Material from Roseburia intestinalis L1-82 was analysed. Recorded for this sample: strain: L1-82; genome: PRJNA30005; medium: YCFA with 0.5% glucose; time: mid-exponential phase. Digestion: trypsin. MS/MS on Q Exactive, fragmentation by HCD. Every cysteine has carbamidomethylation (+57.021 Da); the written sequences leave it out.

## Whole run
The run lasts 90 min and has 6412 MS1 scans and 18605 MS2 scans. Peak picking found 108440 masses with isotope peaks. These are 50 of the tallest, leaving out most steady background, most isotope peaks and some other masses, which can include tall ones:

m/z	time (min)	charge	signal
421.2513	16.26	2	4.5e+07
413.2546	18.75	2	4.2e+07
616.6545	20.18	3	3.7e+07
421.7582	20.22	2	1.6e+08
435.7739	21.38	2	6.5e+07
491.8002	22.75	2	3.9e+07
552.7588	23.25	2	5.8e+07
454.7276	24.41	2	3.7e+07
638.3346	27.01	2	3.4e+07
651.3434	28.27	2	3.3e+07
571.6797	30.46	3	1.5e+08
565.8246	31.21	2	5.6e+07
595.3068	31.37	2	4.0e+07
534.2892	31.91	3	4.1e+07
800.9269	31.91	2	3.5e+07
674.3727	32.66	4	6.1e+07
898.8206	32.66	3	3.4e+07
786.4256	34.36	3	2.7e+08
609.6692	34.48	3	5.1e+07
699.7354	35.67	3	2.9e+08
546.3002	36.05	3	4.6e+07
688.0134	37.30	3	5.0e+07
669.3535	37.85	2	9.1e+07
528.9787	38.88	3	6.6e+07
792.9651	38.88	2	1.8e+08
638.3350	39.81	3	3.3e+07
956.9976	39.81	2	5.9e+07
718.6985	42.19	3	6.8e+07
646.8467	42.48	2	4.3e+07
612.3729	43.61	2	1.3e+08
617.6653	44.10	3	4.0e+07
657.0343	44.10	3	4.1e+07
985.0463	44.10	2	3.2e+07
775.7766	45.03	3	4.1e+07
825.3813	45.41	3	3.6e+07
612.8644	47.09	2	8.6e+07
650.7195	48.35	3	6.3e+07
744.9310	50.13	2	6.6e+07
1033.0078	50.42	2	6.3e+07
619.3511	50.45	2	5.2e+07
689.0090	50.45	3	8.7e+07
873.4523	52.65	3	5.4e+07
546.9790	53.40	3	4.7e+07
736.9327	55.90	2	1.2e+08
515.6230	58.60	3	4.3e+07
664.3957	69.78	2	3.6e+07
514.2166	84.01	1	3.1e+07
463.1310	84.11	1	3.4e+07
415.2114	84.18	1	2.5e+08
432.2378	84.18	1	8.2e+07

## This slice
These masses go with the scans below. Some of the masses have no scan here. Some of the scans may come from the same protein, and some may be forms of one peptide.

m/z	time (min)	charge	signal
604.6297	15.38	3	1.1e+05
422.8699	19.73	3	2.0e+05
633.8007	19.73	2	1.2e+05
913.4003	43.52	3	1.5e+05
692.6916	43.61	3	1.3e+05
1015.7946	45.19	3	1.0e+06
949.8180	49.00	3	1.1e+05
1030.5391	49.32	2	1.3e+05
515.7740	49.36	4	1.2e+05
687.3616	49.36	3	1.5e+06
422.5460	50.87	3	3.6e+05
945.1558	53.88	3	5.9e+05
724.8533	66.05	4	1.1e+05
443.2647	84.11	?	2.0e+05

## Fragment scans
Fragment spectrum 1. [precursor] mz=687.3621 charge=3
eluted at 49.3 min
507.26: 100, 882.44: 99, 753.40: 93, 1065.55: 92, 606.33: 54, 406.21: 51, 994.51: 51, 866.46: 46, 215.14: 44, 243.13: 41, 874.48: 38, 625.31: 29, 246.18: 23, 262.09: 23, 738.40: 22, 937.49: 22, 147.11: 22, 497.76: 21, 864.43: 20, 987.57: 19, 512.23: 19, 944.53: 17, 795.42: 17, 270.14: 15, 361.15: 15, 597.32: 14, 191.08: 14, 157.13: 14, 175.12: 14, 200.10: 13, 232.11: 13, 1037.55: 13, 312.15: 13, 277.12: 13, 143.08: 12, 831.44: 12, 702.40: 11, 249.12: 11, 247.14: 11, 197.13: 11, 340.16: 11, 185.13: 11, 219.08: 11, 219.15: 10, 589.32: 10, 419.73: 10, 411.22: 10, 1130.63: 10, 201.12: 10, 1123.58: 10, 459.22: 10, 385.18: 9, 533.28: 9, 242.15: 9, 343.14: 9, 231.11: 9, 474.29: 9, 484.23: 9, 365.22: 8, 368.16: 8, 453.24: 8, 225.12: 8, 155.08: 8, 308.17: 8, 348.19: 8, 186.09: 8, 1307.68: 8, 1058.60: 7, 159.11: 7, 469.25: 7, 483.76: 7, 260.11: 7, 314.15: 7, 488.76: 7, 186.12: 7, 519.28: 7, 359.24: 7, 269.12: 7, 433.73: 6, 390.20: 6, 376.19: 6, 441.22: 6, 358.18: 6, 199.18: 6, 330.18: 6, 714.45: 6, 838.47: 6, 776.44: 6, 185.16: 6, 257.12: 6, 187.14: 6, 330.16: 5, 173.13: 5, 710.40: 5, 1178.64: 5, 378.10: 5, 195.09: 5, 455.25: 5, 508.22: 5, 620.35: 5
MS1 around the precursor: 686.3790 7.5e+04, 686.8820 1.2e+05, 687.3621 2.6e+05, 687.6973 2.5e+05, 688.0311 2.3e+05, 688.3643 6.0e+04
Matched peaks: {"147.11": "y1", "246.18": "y2", "406.21": "y3", "507.26": "y4", "606.33": "y5", "753.40": "y6", "882.44": "y7", "1123.58": "y10", "219.08": "b2", "512.23": "b5", "625.31": "b6", "738.40": "b7", "795.42": "b8", "866.46": "b9", "433.73": "b9^2", "937.49": "b10", "469.25": "b10^2", "994.51": "b11", "497.76": "b11^2", "1065.55": "b12", "533.28": "b12^2", "1178.64": "b13", "1307.68": "b14", "864.43": "y7-H2O", "488.76": "b11-H2O^2", "191.08": "a2", "484.23": "a5", "597.32": "a6", "710.40": "a7", "838.47": "a9", "1037.55": "a12", "143.08": "AA internal", "157.13": "AI-CO internal", "173.13": "VT-CO internal", "185.13": "AI internal", "195.09": "GH internal", "200.10": "GAA internal", "201.12": "VT internal", "215.14": "IE-CO internal", "219.15": "FV-CO internal", "225.12": "IE-H2O internal", "232.11": "CV-CO internal", "242.15": "LGA internal", "243.13": "IE internal", "247.14": "FV internal", "249.12": "EF-CO internal", "257.12": "GAAG internal", "260.11": "CV internal", "262.09": "TC internal", "277.12": "EF internal", "308.17": "GHL internal", "330.18": "FVT-H2O internal", "343.14": "VTC-H2O internal", "348.19": "FVT internal", "358.18": "EFV-H2O internal", "361.15": "VTC internal", "376.19": "EFV internal", "390.20": "IEF internal", "508.22": "FVTC internal"}
What it could be:
  SMVGHLLGAAGAIEFVTCVK	0.99
Protein: 3-oxoacyl-[acyl-carrier-protein] synthase 2 (fabF, A0AAQ2Z629)

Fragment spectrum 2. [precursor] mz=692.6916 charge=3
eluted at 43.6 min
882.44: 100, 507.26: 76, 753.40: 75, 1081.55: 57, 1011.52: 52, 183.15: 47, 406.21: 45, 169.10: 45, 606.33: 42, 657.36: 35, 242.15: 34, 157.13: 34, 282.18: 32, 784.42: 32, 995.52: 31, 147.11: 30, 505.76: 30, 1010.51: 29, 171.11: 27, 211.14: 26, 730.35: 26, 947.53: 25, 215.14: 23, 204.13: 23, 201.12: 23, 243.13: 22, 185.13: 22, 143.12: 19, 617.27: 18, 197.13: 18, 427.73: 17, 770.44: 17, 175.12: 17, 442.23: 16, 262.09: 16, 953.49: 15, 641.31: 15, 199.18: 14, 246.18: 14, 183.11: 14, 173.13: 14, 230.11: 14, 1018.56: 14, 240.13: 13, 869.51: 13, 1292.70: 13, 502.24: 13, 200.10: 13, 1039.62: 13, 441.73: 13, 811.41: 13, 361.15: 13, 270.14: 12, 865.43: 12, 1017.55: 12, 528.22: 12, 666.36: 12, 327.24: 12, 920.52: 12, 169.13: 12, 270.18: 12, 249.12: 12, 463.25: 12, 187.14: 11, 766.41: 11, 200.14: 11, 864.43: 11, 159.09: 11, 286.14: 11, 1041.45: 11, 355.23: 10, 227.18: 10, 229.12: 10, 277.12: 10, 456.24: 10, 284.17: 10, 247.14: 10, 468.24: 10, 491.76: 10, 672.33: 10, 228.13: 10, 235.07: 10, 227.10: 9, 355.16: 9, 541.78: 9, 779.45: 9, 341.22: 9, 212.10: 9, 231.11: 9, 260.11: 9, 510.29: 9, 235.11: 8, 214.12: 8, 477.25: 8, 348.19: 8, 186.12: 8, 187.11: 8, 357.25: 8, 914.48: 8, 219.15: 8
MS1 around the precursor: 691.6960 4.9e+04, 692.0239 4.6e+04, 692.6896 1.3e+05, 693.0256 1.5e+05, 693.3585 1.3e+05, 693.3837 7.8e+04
Against scan 1, this peptide measures about 15.99 Da heavier. The peaks in common include that scan's y1, y2, y3, y4, y5 and y6. Moved by the same mass: that scan's b2 to 235.07, b5 to 528.22, b6 to 641.31, b8 to 811.41, b9 to 882.44.
Matched peaks: {"147.11": "y1", "246.18": "y2", "406.21": "y3", "507.26": "y4", "606.33": "y5", "753.40": "y6", "995.52": "y8", "235.07": "b2", "528.22": "b5", "641.31": "b6", "811.41": "b8", "882.44": "b9", "441.73": "b9^2", "953.49": "b10", "477.25": "b10^2", "1010.51": "b11", "505.76": "b11^2", "1081.55": "b12", "766.41": "y15-NH3^2", "270.14": "b3-CH4SO", "468.24": "b10-H2O^2", "1017.55": "b12-CH4SO", "200.10": "GAA internal", "242.15": "LGA internal", "348.19": "FVT internal", "355.23": "LLGA internal", "361.15": "VTC internal", "1018.56": "b12-CH4SO iso1"}
What it could be:
  SM[+15.9949]VGHLLGAAGAIEFVTCVK	0.99
Protein: 3-oxoacyl-[acyl-carrier-protein] synthase 2 (fabF, A0AAQ2Z629)

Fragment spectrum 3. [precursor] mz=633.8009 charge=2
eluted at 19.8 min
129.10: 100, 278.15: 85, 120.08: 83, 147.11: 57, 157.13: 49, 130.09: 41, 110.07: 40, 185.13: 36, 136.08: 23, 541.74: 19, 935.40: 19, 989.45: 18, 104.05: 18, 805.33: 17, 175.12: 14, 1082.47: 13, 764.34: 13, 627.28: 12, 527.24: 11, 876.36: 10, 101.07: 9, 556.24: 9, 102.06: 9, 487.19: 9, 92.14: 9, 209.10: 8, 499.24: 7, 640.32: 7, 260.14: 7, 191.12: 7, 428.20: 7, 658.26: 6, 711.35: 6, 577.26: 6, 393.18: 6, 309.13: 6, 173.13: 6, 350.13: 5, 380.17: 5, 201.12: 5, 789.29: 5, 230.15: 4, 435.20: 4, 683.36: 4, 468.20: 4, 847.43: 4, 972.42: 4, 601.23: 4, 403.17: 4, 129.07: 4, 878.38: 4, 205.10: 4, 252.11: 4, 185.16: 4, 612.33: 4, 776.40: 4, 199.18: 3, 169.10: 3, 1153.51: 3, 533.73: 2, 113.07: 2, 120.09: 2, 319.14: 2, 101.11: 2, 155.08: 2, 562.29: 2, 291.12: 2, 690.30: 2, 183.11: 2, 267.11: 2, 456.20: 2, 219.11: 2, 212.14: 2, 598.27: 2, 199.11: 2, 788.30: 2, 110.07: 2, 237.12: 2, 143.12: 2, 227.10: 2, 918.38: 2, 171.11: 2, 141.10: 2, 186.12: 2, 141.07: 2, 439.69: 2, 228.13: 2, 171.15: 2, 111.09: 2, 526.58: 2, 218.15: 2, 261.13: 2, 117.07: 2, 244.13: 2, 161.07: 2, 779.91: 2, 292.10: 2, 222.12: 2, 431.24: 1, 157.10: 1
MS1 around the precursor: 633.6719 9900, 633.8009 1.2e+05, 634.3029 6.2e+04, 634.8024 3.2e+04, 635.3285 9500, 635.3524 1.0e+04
Matched peaks: {"147.11": "y1", "278.15": "y2", "393.18": "y3", "556.24": "y4", "627.28": "y5", "764.34": "y6", "878.38": "y7", "439.69": "y7^2", "935.40": "y8", "468.20": "y8^2", "1082.47": "y9", "541.74": "y9^2", "1153.51": "y10", "577.26": "y10^2", "185.13": "b2", "640.32": "b6", "711.35": "b7", "989.45": "b9", "129.10": "y1-H2O", "130.09": "y1-NH3", "260.14": "y2-H2O", "261.13": "y2-NH3", "918.38": "y8-NH3", "972.42": "b9-NH3", "157.13": "a2", "612.33": "a6", "683.36": "a7", "191.12": "AF-CO internal", "205.10": "FG internal", "209.10": "HA internal", "219.11": "AF internal", "252.11": "NH internal", "309.13": "GNH internal", "319.14": "FGN internal", "350.13": "AYD internal", "380.17": "GNHA internal", "456.20": "FGNH internal", "487.19": "HAYD internal", "101.11": "imm(K)", "104.05": "imm(M)", "110.07": "imm(H)", "120.08": "imm(F)", "136.08": "imm(Y)"}
What it could be:
  LAFGNHAYDMK	0.99
Protein: 3-oxoacyl-[acyl-carrier-protein] synthase 2 (fabF, A0AAQ2Z629)

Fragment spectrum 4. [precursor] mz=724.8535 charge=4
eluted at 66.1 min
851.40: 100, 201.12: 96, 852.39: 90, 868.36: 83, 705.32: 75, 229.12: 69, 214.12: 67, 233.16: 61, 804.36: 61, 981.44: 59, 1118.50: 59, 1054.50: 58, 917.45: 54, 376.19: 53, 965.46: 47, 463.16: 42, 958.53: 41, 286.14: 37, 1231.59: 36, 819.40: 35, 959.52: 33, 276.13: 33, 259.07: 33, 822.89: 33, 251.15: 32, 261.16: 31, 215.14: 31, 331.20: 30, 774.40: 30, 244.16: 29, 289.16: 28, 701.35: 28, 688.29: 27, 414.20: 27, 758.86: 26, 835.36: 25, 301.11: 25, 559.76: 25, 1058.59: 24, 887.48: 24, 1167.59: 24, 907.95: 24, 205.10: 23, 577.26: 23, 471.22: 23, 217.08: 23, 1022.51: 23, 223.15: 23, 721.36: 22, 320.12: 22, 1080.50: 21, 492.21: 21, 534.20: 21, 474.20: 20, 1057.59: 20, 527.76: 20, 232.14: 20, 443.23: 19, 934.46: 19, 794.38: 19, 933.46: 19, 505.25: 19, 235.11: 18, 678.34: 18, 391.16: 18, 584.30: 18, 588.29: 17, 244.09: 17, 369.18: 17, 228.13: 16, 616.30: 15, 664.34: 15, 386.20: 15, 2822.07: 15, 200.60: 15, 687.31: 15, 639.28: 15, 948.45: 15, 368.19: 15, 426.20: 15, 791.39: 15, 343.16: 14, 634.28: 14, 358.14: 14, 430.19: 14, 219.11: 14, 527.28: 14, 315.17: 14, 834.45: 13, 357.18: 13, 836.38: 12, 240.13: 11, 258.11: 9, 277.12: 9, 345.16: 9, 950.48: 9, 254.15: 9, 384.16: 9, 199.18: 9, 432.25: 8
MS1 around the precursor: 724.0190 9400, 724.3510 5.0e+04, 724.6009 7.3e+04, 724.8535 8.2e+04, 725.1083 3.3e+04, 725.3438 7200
Matched peaks: -
What it could be: no confident match

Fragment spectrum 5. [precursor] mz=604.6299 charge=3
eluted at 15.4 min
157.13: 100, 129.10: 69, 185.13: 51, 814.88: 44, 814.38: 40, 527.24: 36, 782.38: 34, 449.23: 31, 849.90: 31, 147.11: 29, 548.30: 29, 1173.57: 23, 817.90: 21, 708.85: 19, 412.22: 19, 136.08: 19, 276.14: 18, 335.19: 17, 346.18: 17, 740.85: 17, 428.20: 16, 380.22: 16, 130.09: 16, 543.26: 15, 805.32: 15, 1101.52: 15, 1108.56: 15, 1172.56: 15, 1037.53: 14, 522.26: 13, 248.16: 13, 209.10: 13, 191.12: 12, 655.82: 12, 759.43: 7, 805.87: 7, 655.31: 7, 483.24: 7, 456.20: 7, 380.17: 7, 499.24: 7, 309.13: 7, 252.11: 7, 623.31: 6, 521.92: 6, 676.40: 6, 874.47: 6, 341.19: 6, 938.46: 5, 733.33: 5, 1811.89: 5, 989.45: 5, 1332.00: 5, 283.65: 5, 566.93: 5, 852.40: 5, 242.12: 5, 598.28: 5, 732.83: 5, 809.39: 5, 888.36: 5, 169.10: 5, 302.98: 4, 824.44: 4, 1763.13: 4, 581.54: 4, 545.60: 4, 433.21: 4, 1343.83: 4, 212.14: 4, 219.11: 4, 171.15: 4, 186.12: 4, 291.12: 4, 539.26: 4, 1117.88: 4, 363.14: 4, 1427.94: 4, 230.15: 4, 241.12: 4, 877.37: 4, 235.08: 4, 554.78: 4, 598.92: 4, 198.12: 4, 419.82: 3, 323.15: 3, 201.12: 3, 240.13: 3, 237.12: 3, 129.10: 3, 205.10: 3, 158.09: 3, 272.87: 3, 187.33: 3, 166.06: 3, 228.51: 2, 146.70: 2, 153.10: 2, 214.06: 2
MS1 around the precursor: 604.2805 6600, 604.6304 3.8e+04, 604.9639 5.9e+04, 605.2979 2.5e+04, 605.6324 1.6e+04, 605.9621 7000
Compared with scan 3, the neutral mass is about 545.28 Da heavier. The peaks in common include that scan's b2, b9 and y1. Shifted by that mass, divided by the ion's charge: that scan's y3 to 938.46 (y8 here), y4 to 1101.52 (y9 here), y5 to 1172.56 (y10 here), y8^2 to 740.85 (y13^2 here), y9^2 to 814.38 (y14^2 here).
Matched peaks: {"147.11": "y1", "248.16": "y2", "335.19": "y3", "449.23": "y4", "548.30": "y5", "676.40": "y6", "412.22": "y7^2", "938.46": "y8", "1101.52": "y9", "1172.56": "y10", "655.31": "y11^2", "740.85": "y13^2", "814.38": "y14^2", "543.26": "y14^3", "849.90": "y15^2", "566.93": "y15^3", "185.13": "b2", "989.45": "b9", "129.10": "y1-H2O", "130.09": "y1-NH3", "230.15": "y2-H2O", "759.43": "y7-CH4SO", "380.22": "y7-CH4SO^2", "1037.53": "y9-CH4SO", "1108.56": "y10-CH4SO", "623.31": "y11-CH4SO^2", "708.85": "y13-CH4SO^2", "782.38": "y14-CH4SO^2", "805.87": "y14-NH3^2", "817.90": "y15-CH4SO^2", "157.13": "a2", "191.12": "AF-CO internal", "205.10": "FG internal", "209.10": "HA internal", "219.11": "AF internal", "252.11": "NH internal", "276.14": "M[+15.9949]K internal", "309.13": "GNH internal", "323.15": "NHA internal", "380.17": "GNHA internal", "456.20": "FGNH internal", "136.08": "imm(Y)", "814.88": "y14^2 iso1"}
What it could be:
  LAFGNHAYDM[+15.9949]KVNSTK	0.99
Protein: 3-oxoacyl-[acyl-carrier-protein] synthase 2 (fabF, A0AAQ2Z629)

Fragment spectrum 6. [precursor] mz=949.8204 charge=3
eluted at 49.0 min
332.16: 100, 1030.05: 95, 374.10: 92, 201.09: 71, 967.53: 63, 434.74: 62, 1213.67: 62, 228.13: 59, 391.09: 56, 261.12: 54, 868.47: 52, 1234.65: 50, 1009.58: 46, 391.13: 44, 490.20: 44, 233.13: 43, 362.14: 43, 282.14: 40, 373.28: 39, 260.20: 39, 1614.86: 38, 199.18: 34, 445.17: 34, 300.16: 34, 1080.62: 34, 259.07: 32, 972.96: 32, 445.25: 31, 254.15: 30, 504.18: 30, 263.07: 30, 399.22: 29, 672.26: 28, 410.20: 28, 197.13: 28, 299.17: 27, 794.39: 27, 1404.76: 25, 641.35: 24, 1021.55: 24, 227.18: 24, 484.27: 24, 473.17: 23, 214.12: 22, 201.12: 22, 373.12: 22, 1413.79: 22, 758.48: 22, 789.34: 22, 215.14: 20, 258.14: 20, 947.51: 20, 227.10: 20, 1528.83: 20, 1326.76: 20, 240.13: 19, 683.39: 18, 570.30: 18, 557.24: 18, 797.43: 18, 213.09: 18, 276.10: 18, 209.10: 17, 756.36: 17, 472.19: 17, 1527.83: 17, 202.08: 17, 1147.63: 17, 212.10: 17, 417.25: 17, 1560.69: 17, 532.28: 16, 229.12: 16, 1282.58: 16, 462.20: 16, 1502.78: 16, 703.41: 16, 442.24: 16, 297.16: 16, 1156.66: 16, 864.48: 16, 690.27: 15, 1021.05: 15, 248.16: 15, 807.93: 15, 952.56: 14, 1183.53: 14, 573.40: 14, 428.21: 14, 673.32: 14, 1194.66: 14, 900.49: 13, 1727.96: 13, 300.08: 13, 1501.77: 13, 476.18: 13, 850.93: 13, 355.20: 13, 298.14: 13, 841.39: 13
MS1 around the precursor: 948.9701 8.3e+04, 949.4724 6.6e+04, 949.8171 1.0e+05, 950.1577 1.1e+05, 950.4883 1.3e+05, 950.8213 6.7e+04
Matched peaks: {"260.20": "y2", "373.28": "y3", "573.40": "y5", "758.48": "y7", "952.56": "y9", "1009.58": "y10", "1156.66": "y11", "1213.67": "y12", "1326.76": "y13", "1413.79": "y14", "1527.83": "y15", "1614.86": "y16", "807.93": "y16^2", "1727.96": "y17", "864.48": "y17^2", "1030.05": "y20^2", "201.09": "b2", "300.16": "b3", "428.21": "b4", "690.27": "b6", "789.34": "b7", "1021.05": "y20-H2O^2", "1021.55": "y20-NH3^2", "282.14": "b3-H2O", "410.20": "b4-H2O", "557.24": "b5-H2O", "672.26": "b6-H2O", "240.13": "SLG-H2O internal", "258.14": "SLG internal", "299.17": "AVQ internal", "332.16": "PYA internal", "362.14": "M[+15.9949]DV internal", "391.13": "QM[+15.9949]D internal", "445.25": "PYAL internal", "490.20": "VQM[+15.9949]D internal", "532.28": "PYALS internal", "1528.83": "y15 iso1"}
What it could be:
  EAVQM[+15.9949]DVPYALSNSLGFGGHNASILLK	0.99
Protein: 3-oxoacyl-[acyl-carrier-protein] synthase 2 (fabF, A0AAQ2Z629)

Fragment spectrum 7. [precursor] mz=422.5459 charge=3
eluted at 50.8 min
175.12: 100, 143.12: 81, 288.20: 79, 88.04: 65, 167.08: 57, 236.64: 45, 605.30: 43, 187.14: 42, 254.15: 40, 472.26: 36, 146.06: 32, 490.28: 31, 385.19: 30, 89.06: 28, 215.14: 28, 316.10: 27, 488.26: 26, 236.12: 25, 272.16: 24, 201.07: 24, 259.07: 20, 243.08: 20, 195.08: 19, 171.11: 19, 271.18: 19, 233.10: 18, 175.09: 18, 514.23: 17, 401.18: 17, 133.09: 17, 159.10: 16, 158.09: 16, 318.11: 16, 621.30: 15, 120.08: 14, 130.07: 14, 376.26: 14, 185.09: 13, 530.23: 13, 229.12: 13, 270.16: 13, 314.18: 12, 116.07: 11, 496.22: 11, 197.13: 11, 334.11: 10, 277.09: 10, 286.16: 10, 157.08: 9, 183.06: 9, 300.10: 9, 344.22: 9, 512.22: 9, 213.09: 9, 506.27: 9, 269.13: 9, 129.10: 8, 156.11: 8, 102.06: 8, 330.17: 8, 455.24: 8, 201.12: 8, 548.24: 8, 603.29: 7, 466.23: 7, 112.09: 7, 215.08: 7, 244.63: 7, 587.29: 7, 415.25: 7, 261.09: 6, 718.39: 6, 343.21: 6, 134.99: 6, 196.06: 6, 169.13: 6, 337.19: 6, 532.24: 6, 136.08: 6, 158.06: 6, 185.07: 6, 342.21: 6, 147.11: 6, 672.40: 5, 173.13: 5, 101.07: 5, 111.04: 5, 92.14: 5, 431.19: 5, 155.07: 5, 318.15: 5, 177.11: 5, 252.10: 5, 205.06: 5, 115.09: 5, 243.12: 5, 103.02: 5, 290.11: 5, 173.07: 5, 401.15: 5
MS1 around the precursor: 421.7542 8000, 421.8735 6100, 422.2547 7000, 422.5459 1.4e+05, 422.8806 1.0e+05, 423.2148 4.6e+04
Matched peaks: -
What it could be: no peptide assigned

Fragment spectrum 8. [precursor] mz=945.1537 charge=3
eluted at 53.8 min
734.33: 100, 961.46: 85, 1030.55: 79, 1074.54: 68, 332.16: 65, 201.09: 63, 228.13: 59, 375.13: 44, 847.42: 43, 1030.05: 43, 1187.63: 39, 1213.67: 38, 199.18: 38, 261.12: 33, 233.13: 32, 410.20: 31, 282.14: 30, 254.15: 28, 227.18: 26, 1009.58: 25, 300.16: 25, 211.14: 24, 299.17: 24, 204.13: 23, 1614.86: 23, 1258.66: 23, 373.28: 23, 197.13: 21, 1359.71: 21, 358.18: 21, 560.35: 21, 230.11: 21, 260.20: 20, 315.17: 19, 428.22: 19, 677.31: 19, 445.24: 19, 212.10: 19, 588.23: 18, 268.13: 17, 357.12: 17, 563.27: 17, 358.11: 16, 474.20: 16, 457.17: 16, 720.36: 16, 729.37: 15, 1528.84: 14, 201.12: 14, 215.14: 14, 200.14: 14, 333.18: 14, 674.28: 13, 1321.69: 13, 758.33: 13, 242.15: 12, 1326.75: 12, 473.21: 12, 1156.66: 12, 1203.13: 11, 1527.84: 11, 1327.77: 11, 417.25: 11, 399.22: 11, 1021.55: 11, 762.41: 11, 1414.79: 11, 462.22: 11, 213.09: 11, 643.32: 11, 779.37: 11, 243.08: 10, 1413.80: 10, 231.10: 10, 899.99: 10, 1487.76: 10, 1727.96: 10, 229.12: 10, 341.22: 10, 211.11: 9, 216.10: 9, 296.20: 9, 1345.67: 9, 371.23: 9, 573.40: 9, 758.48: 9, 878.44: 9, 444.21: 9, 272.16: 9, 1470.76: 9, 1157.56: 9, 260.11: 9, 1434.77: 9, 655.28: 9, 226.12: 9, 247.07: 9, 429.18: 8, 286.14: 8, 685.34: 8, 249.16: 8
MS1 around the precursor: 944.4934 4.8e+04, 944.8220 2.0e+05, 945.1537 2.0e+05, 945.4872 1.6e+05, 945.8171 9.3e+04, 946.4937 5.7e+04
Matched peaks: {"260.20": "y2", "373.28": "y3", "573.40": "y5", "758.48": "y7", "1009.58": "y10", "1156.66": "y11", "1213.67": "y12", "1326.75": "y13", "1413.80": "y14", "1527.84": "y15", "1614.86": "y16", "1727.96": "y17", "899.99": "y18^2", "1030.05": "y20^2", "201.09": "b2", "300.16": "b3", "428.22": "b4", "674.28": "b6", "371.23": "y7-NH3^2", "1021.55": "y20-NH3^2", "282.14": "b3-H2O", "410.20": "b4-H2O", "272.16": "a3", "299.17": "AVQ internal", "315.17": "LSN internal", "332.16": "PYA internal", "375.13": "QMD internal", "445.24": "PYAL internal", "474.20": "VQMD internal", "1030.55": "y20^2 iso1", "1414.79": "y14 iso1", "1528.84": "y15 iso1"}
What it could be:
  EAVQMDVPYALSNSLGFGGHNASILLK selected as M+2	0.99
Protein: 3-oxoacyl-[acyl-carrier-protein] synthase 2 (fabF, A0AAQ2Z629)

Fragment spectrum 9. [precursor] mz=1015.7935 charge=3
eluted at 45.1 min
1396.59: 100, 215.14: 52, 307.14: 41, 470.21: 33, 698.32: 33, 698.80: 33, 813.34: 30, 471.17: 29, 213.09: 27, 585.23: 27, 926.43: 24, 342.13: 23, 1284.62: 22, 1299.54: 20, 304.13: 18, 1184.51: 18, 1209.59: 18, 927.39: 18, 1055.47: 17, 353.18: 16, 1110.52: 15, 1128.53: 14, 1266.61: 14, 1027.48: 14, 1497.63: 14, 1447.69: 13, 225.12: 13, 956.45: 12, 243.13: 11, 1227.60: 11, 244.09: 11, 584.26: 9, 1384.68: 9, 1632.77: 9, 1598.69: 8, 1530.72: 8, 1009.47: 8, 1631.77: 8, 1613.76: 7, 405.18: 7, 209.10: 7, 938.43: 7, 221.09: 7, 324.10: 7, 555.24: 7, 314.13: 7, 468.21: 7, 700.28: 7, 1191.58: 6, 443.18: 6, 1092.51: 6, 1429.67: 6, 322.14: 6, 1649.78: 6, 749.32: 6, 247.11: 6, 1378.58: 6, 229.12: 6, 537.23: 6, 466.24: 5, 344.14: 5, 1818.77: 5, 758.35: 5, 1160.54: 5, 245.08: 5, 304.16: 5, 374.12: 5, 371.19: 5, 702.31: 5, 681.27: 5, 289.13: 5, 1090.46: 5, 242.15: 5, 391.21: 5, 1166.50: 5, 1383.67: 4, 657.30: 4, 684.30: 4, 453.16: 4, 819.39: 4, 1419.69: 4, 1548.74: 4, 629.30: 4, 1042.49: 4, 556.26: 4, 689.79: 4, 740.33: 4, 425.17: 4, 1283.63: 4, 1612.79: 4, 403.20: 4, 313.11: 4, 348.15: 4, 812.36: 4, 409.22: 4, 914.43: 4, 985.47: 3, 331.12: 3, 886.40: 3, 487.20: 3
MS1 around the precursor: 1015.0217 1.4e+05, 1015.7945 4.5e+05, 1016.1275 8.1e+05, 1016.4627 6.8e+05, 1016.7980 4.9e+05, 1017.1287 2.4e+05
Matched peaks: {"307.14": "y2", "470.21": "y3", "585.23": "y4", "698.32": "y5", "813.34": "y6", "926.43": "y7", "1055.47": "y8", "1184.51": "y9", "1299.54": "y10", "1396.59": "y11", "698.80": "y11^2", "1497.63": "y12", "749.32": "y12^2", "1598.69": "y13", "1818.77": "y15", "243.13": "b2", "371.19": "b3", "819.39": "b7", "956.45": "b8", "1027.48": "b9", "1128.53": "b10", "1227.60": "b11", "1284.62": "b12", "1447.69": "b13", "1548.74": "b14", "1649.78": "b15", "289.13": "y2-H2O", "1166.50": "y9-H2O", "1378.58": "y11-H2O", "689.79": "y11-H2O^2", "225.12": "b2-H2O", "353.18": "b3-H2O", "468.21": "b4-H2O", "555.24": "b5-H2O", "702.31": "b6-H2O", "938.43": "b8-H2O", "1009.47": "b9-H2O", "1110.52": "b10-H2O", "1209.59": "b11-H2O", "1266.61": "b12-H2O", "1429.67": "b13-H2O", "1530.72": "b14-H2O", "1631.77": "b15-H2O", "215.14": "a2", "1419.69": "a13", "209.10": "HA internal", "213.09": "PD internal", "221.09": "GY internal", "229.12": "LD internal", "242.15": "IQ internal", "244.09": "QD internal", "245.08": "DE internal", "304.13": "GYT-H2O internal", "313.11": "QDS-H2O internal", "314.13": "TPD internal", "322.14": "GYT internal", "324.10": "YC internal", "331.12": "QDS internal", "342.13": "PDE internal", "344.14": "DLD internal", "374.12": "DEE internal", "409.22": "VHAT internal", "443.18": "TPDE internal", "471.17": "PDEE internal", "487.20": "DEEL internal", "584.26": "PDEEL internal", "1632.77": "b15-H2O iso1"}
What it could be:
  EIQDSFVHATVGYTTPDEELDLDYCK	0.99
Protein: 3-oxoacyl-[acyl-carrier-protein] synthase 2 (fabF, A0AAQ2Z629)

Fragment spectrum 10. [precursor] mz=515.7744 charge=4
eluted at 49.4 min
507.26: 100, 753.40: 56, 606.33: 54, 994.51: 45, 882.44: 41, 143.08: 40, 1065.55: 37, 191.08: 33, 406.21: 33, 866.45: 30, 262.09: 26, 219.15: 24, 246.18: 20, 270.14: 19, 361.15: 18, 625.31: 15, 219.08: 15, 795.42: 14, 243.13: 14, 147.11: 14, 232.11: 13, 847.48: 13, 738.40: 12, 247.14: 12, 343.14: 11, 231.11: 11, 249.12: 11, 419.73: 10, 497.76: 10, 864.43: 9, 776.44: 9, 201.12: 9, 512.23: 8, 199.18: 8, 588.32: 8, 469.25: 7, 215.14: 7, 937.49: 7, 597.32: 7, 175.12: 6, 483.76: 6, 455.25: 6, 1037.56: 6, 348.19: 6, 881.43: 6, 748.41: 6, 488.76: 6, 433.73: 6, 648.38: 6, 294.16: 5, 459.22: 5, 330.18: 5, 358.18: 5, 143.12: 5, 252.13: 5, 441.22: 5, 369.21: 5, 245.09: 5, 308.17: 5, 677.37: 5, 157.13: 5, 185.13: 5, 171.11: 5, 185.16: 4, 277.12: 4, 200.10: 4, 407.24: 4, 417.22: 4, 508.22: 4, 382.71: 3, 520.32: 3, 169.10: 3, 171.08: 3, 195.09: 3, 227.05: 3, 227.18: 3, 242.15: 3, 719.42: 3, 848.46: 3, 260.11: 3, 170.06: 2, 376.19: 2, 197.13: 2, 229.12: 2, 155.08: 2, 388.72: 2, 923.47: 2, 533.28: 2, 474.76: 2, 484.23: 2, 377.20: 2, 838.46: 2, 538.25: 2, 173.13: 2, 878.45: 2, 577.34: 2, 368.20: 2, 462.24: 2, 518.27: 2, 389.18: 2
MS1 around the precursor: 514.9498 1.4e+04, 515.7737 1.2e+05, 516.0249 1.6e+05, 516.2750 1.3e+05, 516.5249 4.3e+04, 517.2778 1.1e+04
Same neutral mass as scan 1, in a different charge state and at about the same time. Recurring here: scan 1's b12^2, y1, y2, y3, y4, y5, y6 and y7.
Matched peaks: {"147.11": "y1", "246.18": "y2", "406.21": "y3", "507.26": "y4", "606.33": "y5", "753.40": "y6", "377.20": "y6^2", "882.44": "y7", "219.08": "b2", "512.23": "b5", "625.31": "b6", "738.40": "b7", "795.42": "b8", "866.45": "b9", "433.73": "b9^2", "937.49": "b10", "469.25": "b10^2", "994.51": "b11", "497.76": "b11^2", "1065.55": "b12", "533.28": "b12^2", "389.18": "y3-NH3", "588.32": "y5-H2O", "368.20": "y6-H2O^2", "864.43": "y7-H2O", "488.76": "b11-H2O^2", "191.08": "a2", "484.23": "a5", "597.32": "a6", "838.46": "a9", "1037.56": "a12", "143.08": "AA internal", "143.12": "LG-CO internal", "157.13": "AI-CO internal", "171.11": "LG internal", "173.13": "VT-CO internal", "185.13": "AI internal", "195.09": "GH internal", "199.18": "LL-CO internal", "200.10": "GAA internal", "201.12": "VT internal", "215.14": "IE-CO internal", "219.15": "FV-CO internal", "227.18": "LL internal", "232.11": "CV-CO internal", "242.15": "LGA internal", "243.13": "IE internal", "247.14": "FV internal", "249.12": "EF-CO internal", "260.11": "CV internal", "262.09": "TC internal", "277.12": "EF internal", "294.16": "VGH internal", "308.17": "GHL internal", "330.18": "FVT-H2O internal", "343.14": "VTC-H2O internal", "348.19": "FVT internal", "358.18": "EFV-H2O internal", "361.15": "VTC internal", "376.19": "EFV internal", "407.24": "VGHL internal", "508.22": "FVTC internal"}
What it could be:
  SMVGHLLGAAGAIEFVTCVK	0.99
Protein: 3-oxoacyl-[acyl-carrier-protein] synthase 2 (fabF, A0AAQ2Z629)

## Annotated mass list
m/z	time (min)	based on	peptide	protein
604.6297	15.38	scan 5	LAFGNHAYDM[+15.9949]KVNSTK	fabF
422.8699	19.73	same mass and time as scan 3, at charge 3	LAFGNHAYDMK	fabF
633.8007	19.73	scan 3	LAFGNHAYDMK	fabF
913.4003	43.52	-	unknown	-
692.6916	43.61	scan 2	SM[+15.9949]VGHLLGAAGAIEFVTCVK	fabF
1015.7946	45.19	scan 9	EIQDSFVHATVGYTTPDEELDLDYCK	fabF
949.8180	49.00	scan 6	EAVQM[+15.9949]DVPYALSNSLGFGGHNASILLK	fabF
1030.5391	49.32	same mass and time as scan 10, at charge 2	SMVGHLLGAAGAIEFVTCVK	fabF
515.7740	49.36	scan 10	SMVGHLLGAAGAIEFVTCVK	fabF
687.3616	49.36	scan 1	SMVGHLLGAAGAIEFVTCVK	fabF
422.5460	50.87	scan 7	unknown	-
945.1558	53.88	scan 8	EAVQMDVPYALSNSLGFGGHNASILLK selected as M+2	fabF
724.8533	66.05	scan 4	unknown	-
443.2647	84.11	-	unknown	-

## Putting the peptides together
- Scans 1, 2, 3, 5, 6, 8, 9 and 10: 5 peptides of 3-oxoacyl-[acyl-carrier-protein] synthase 2 (fabF, A0AAQ2Z629). These scans cover residues 319-407 of its 411 residues.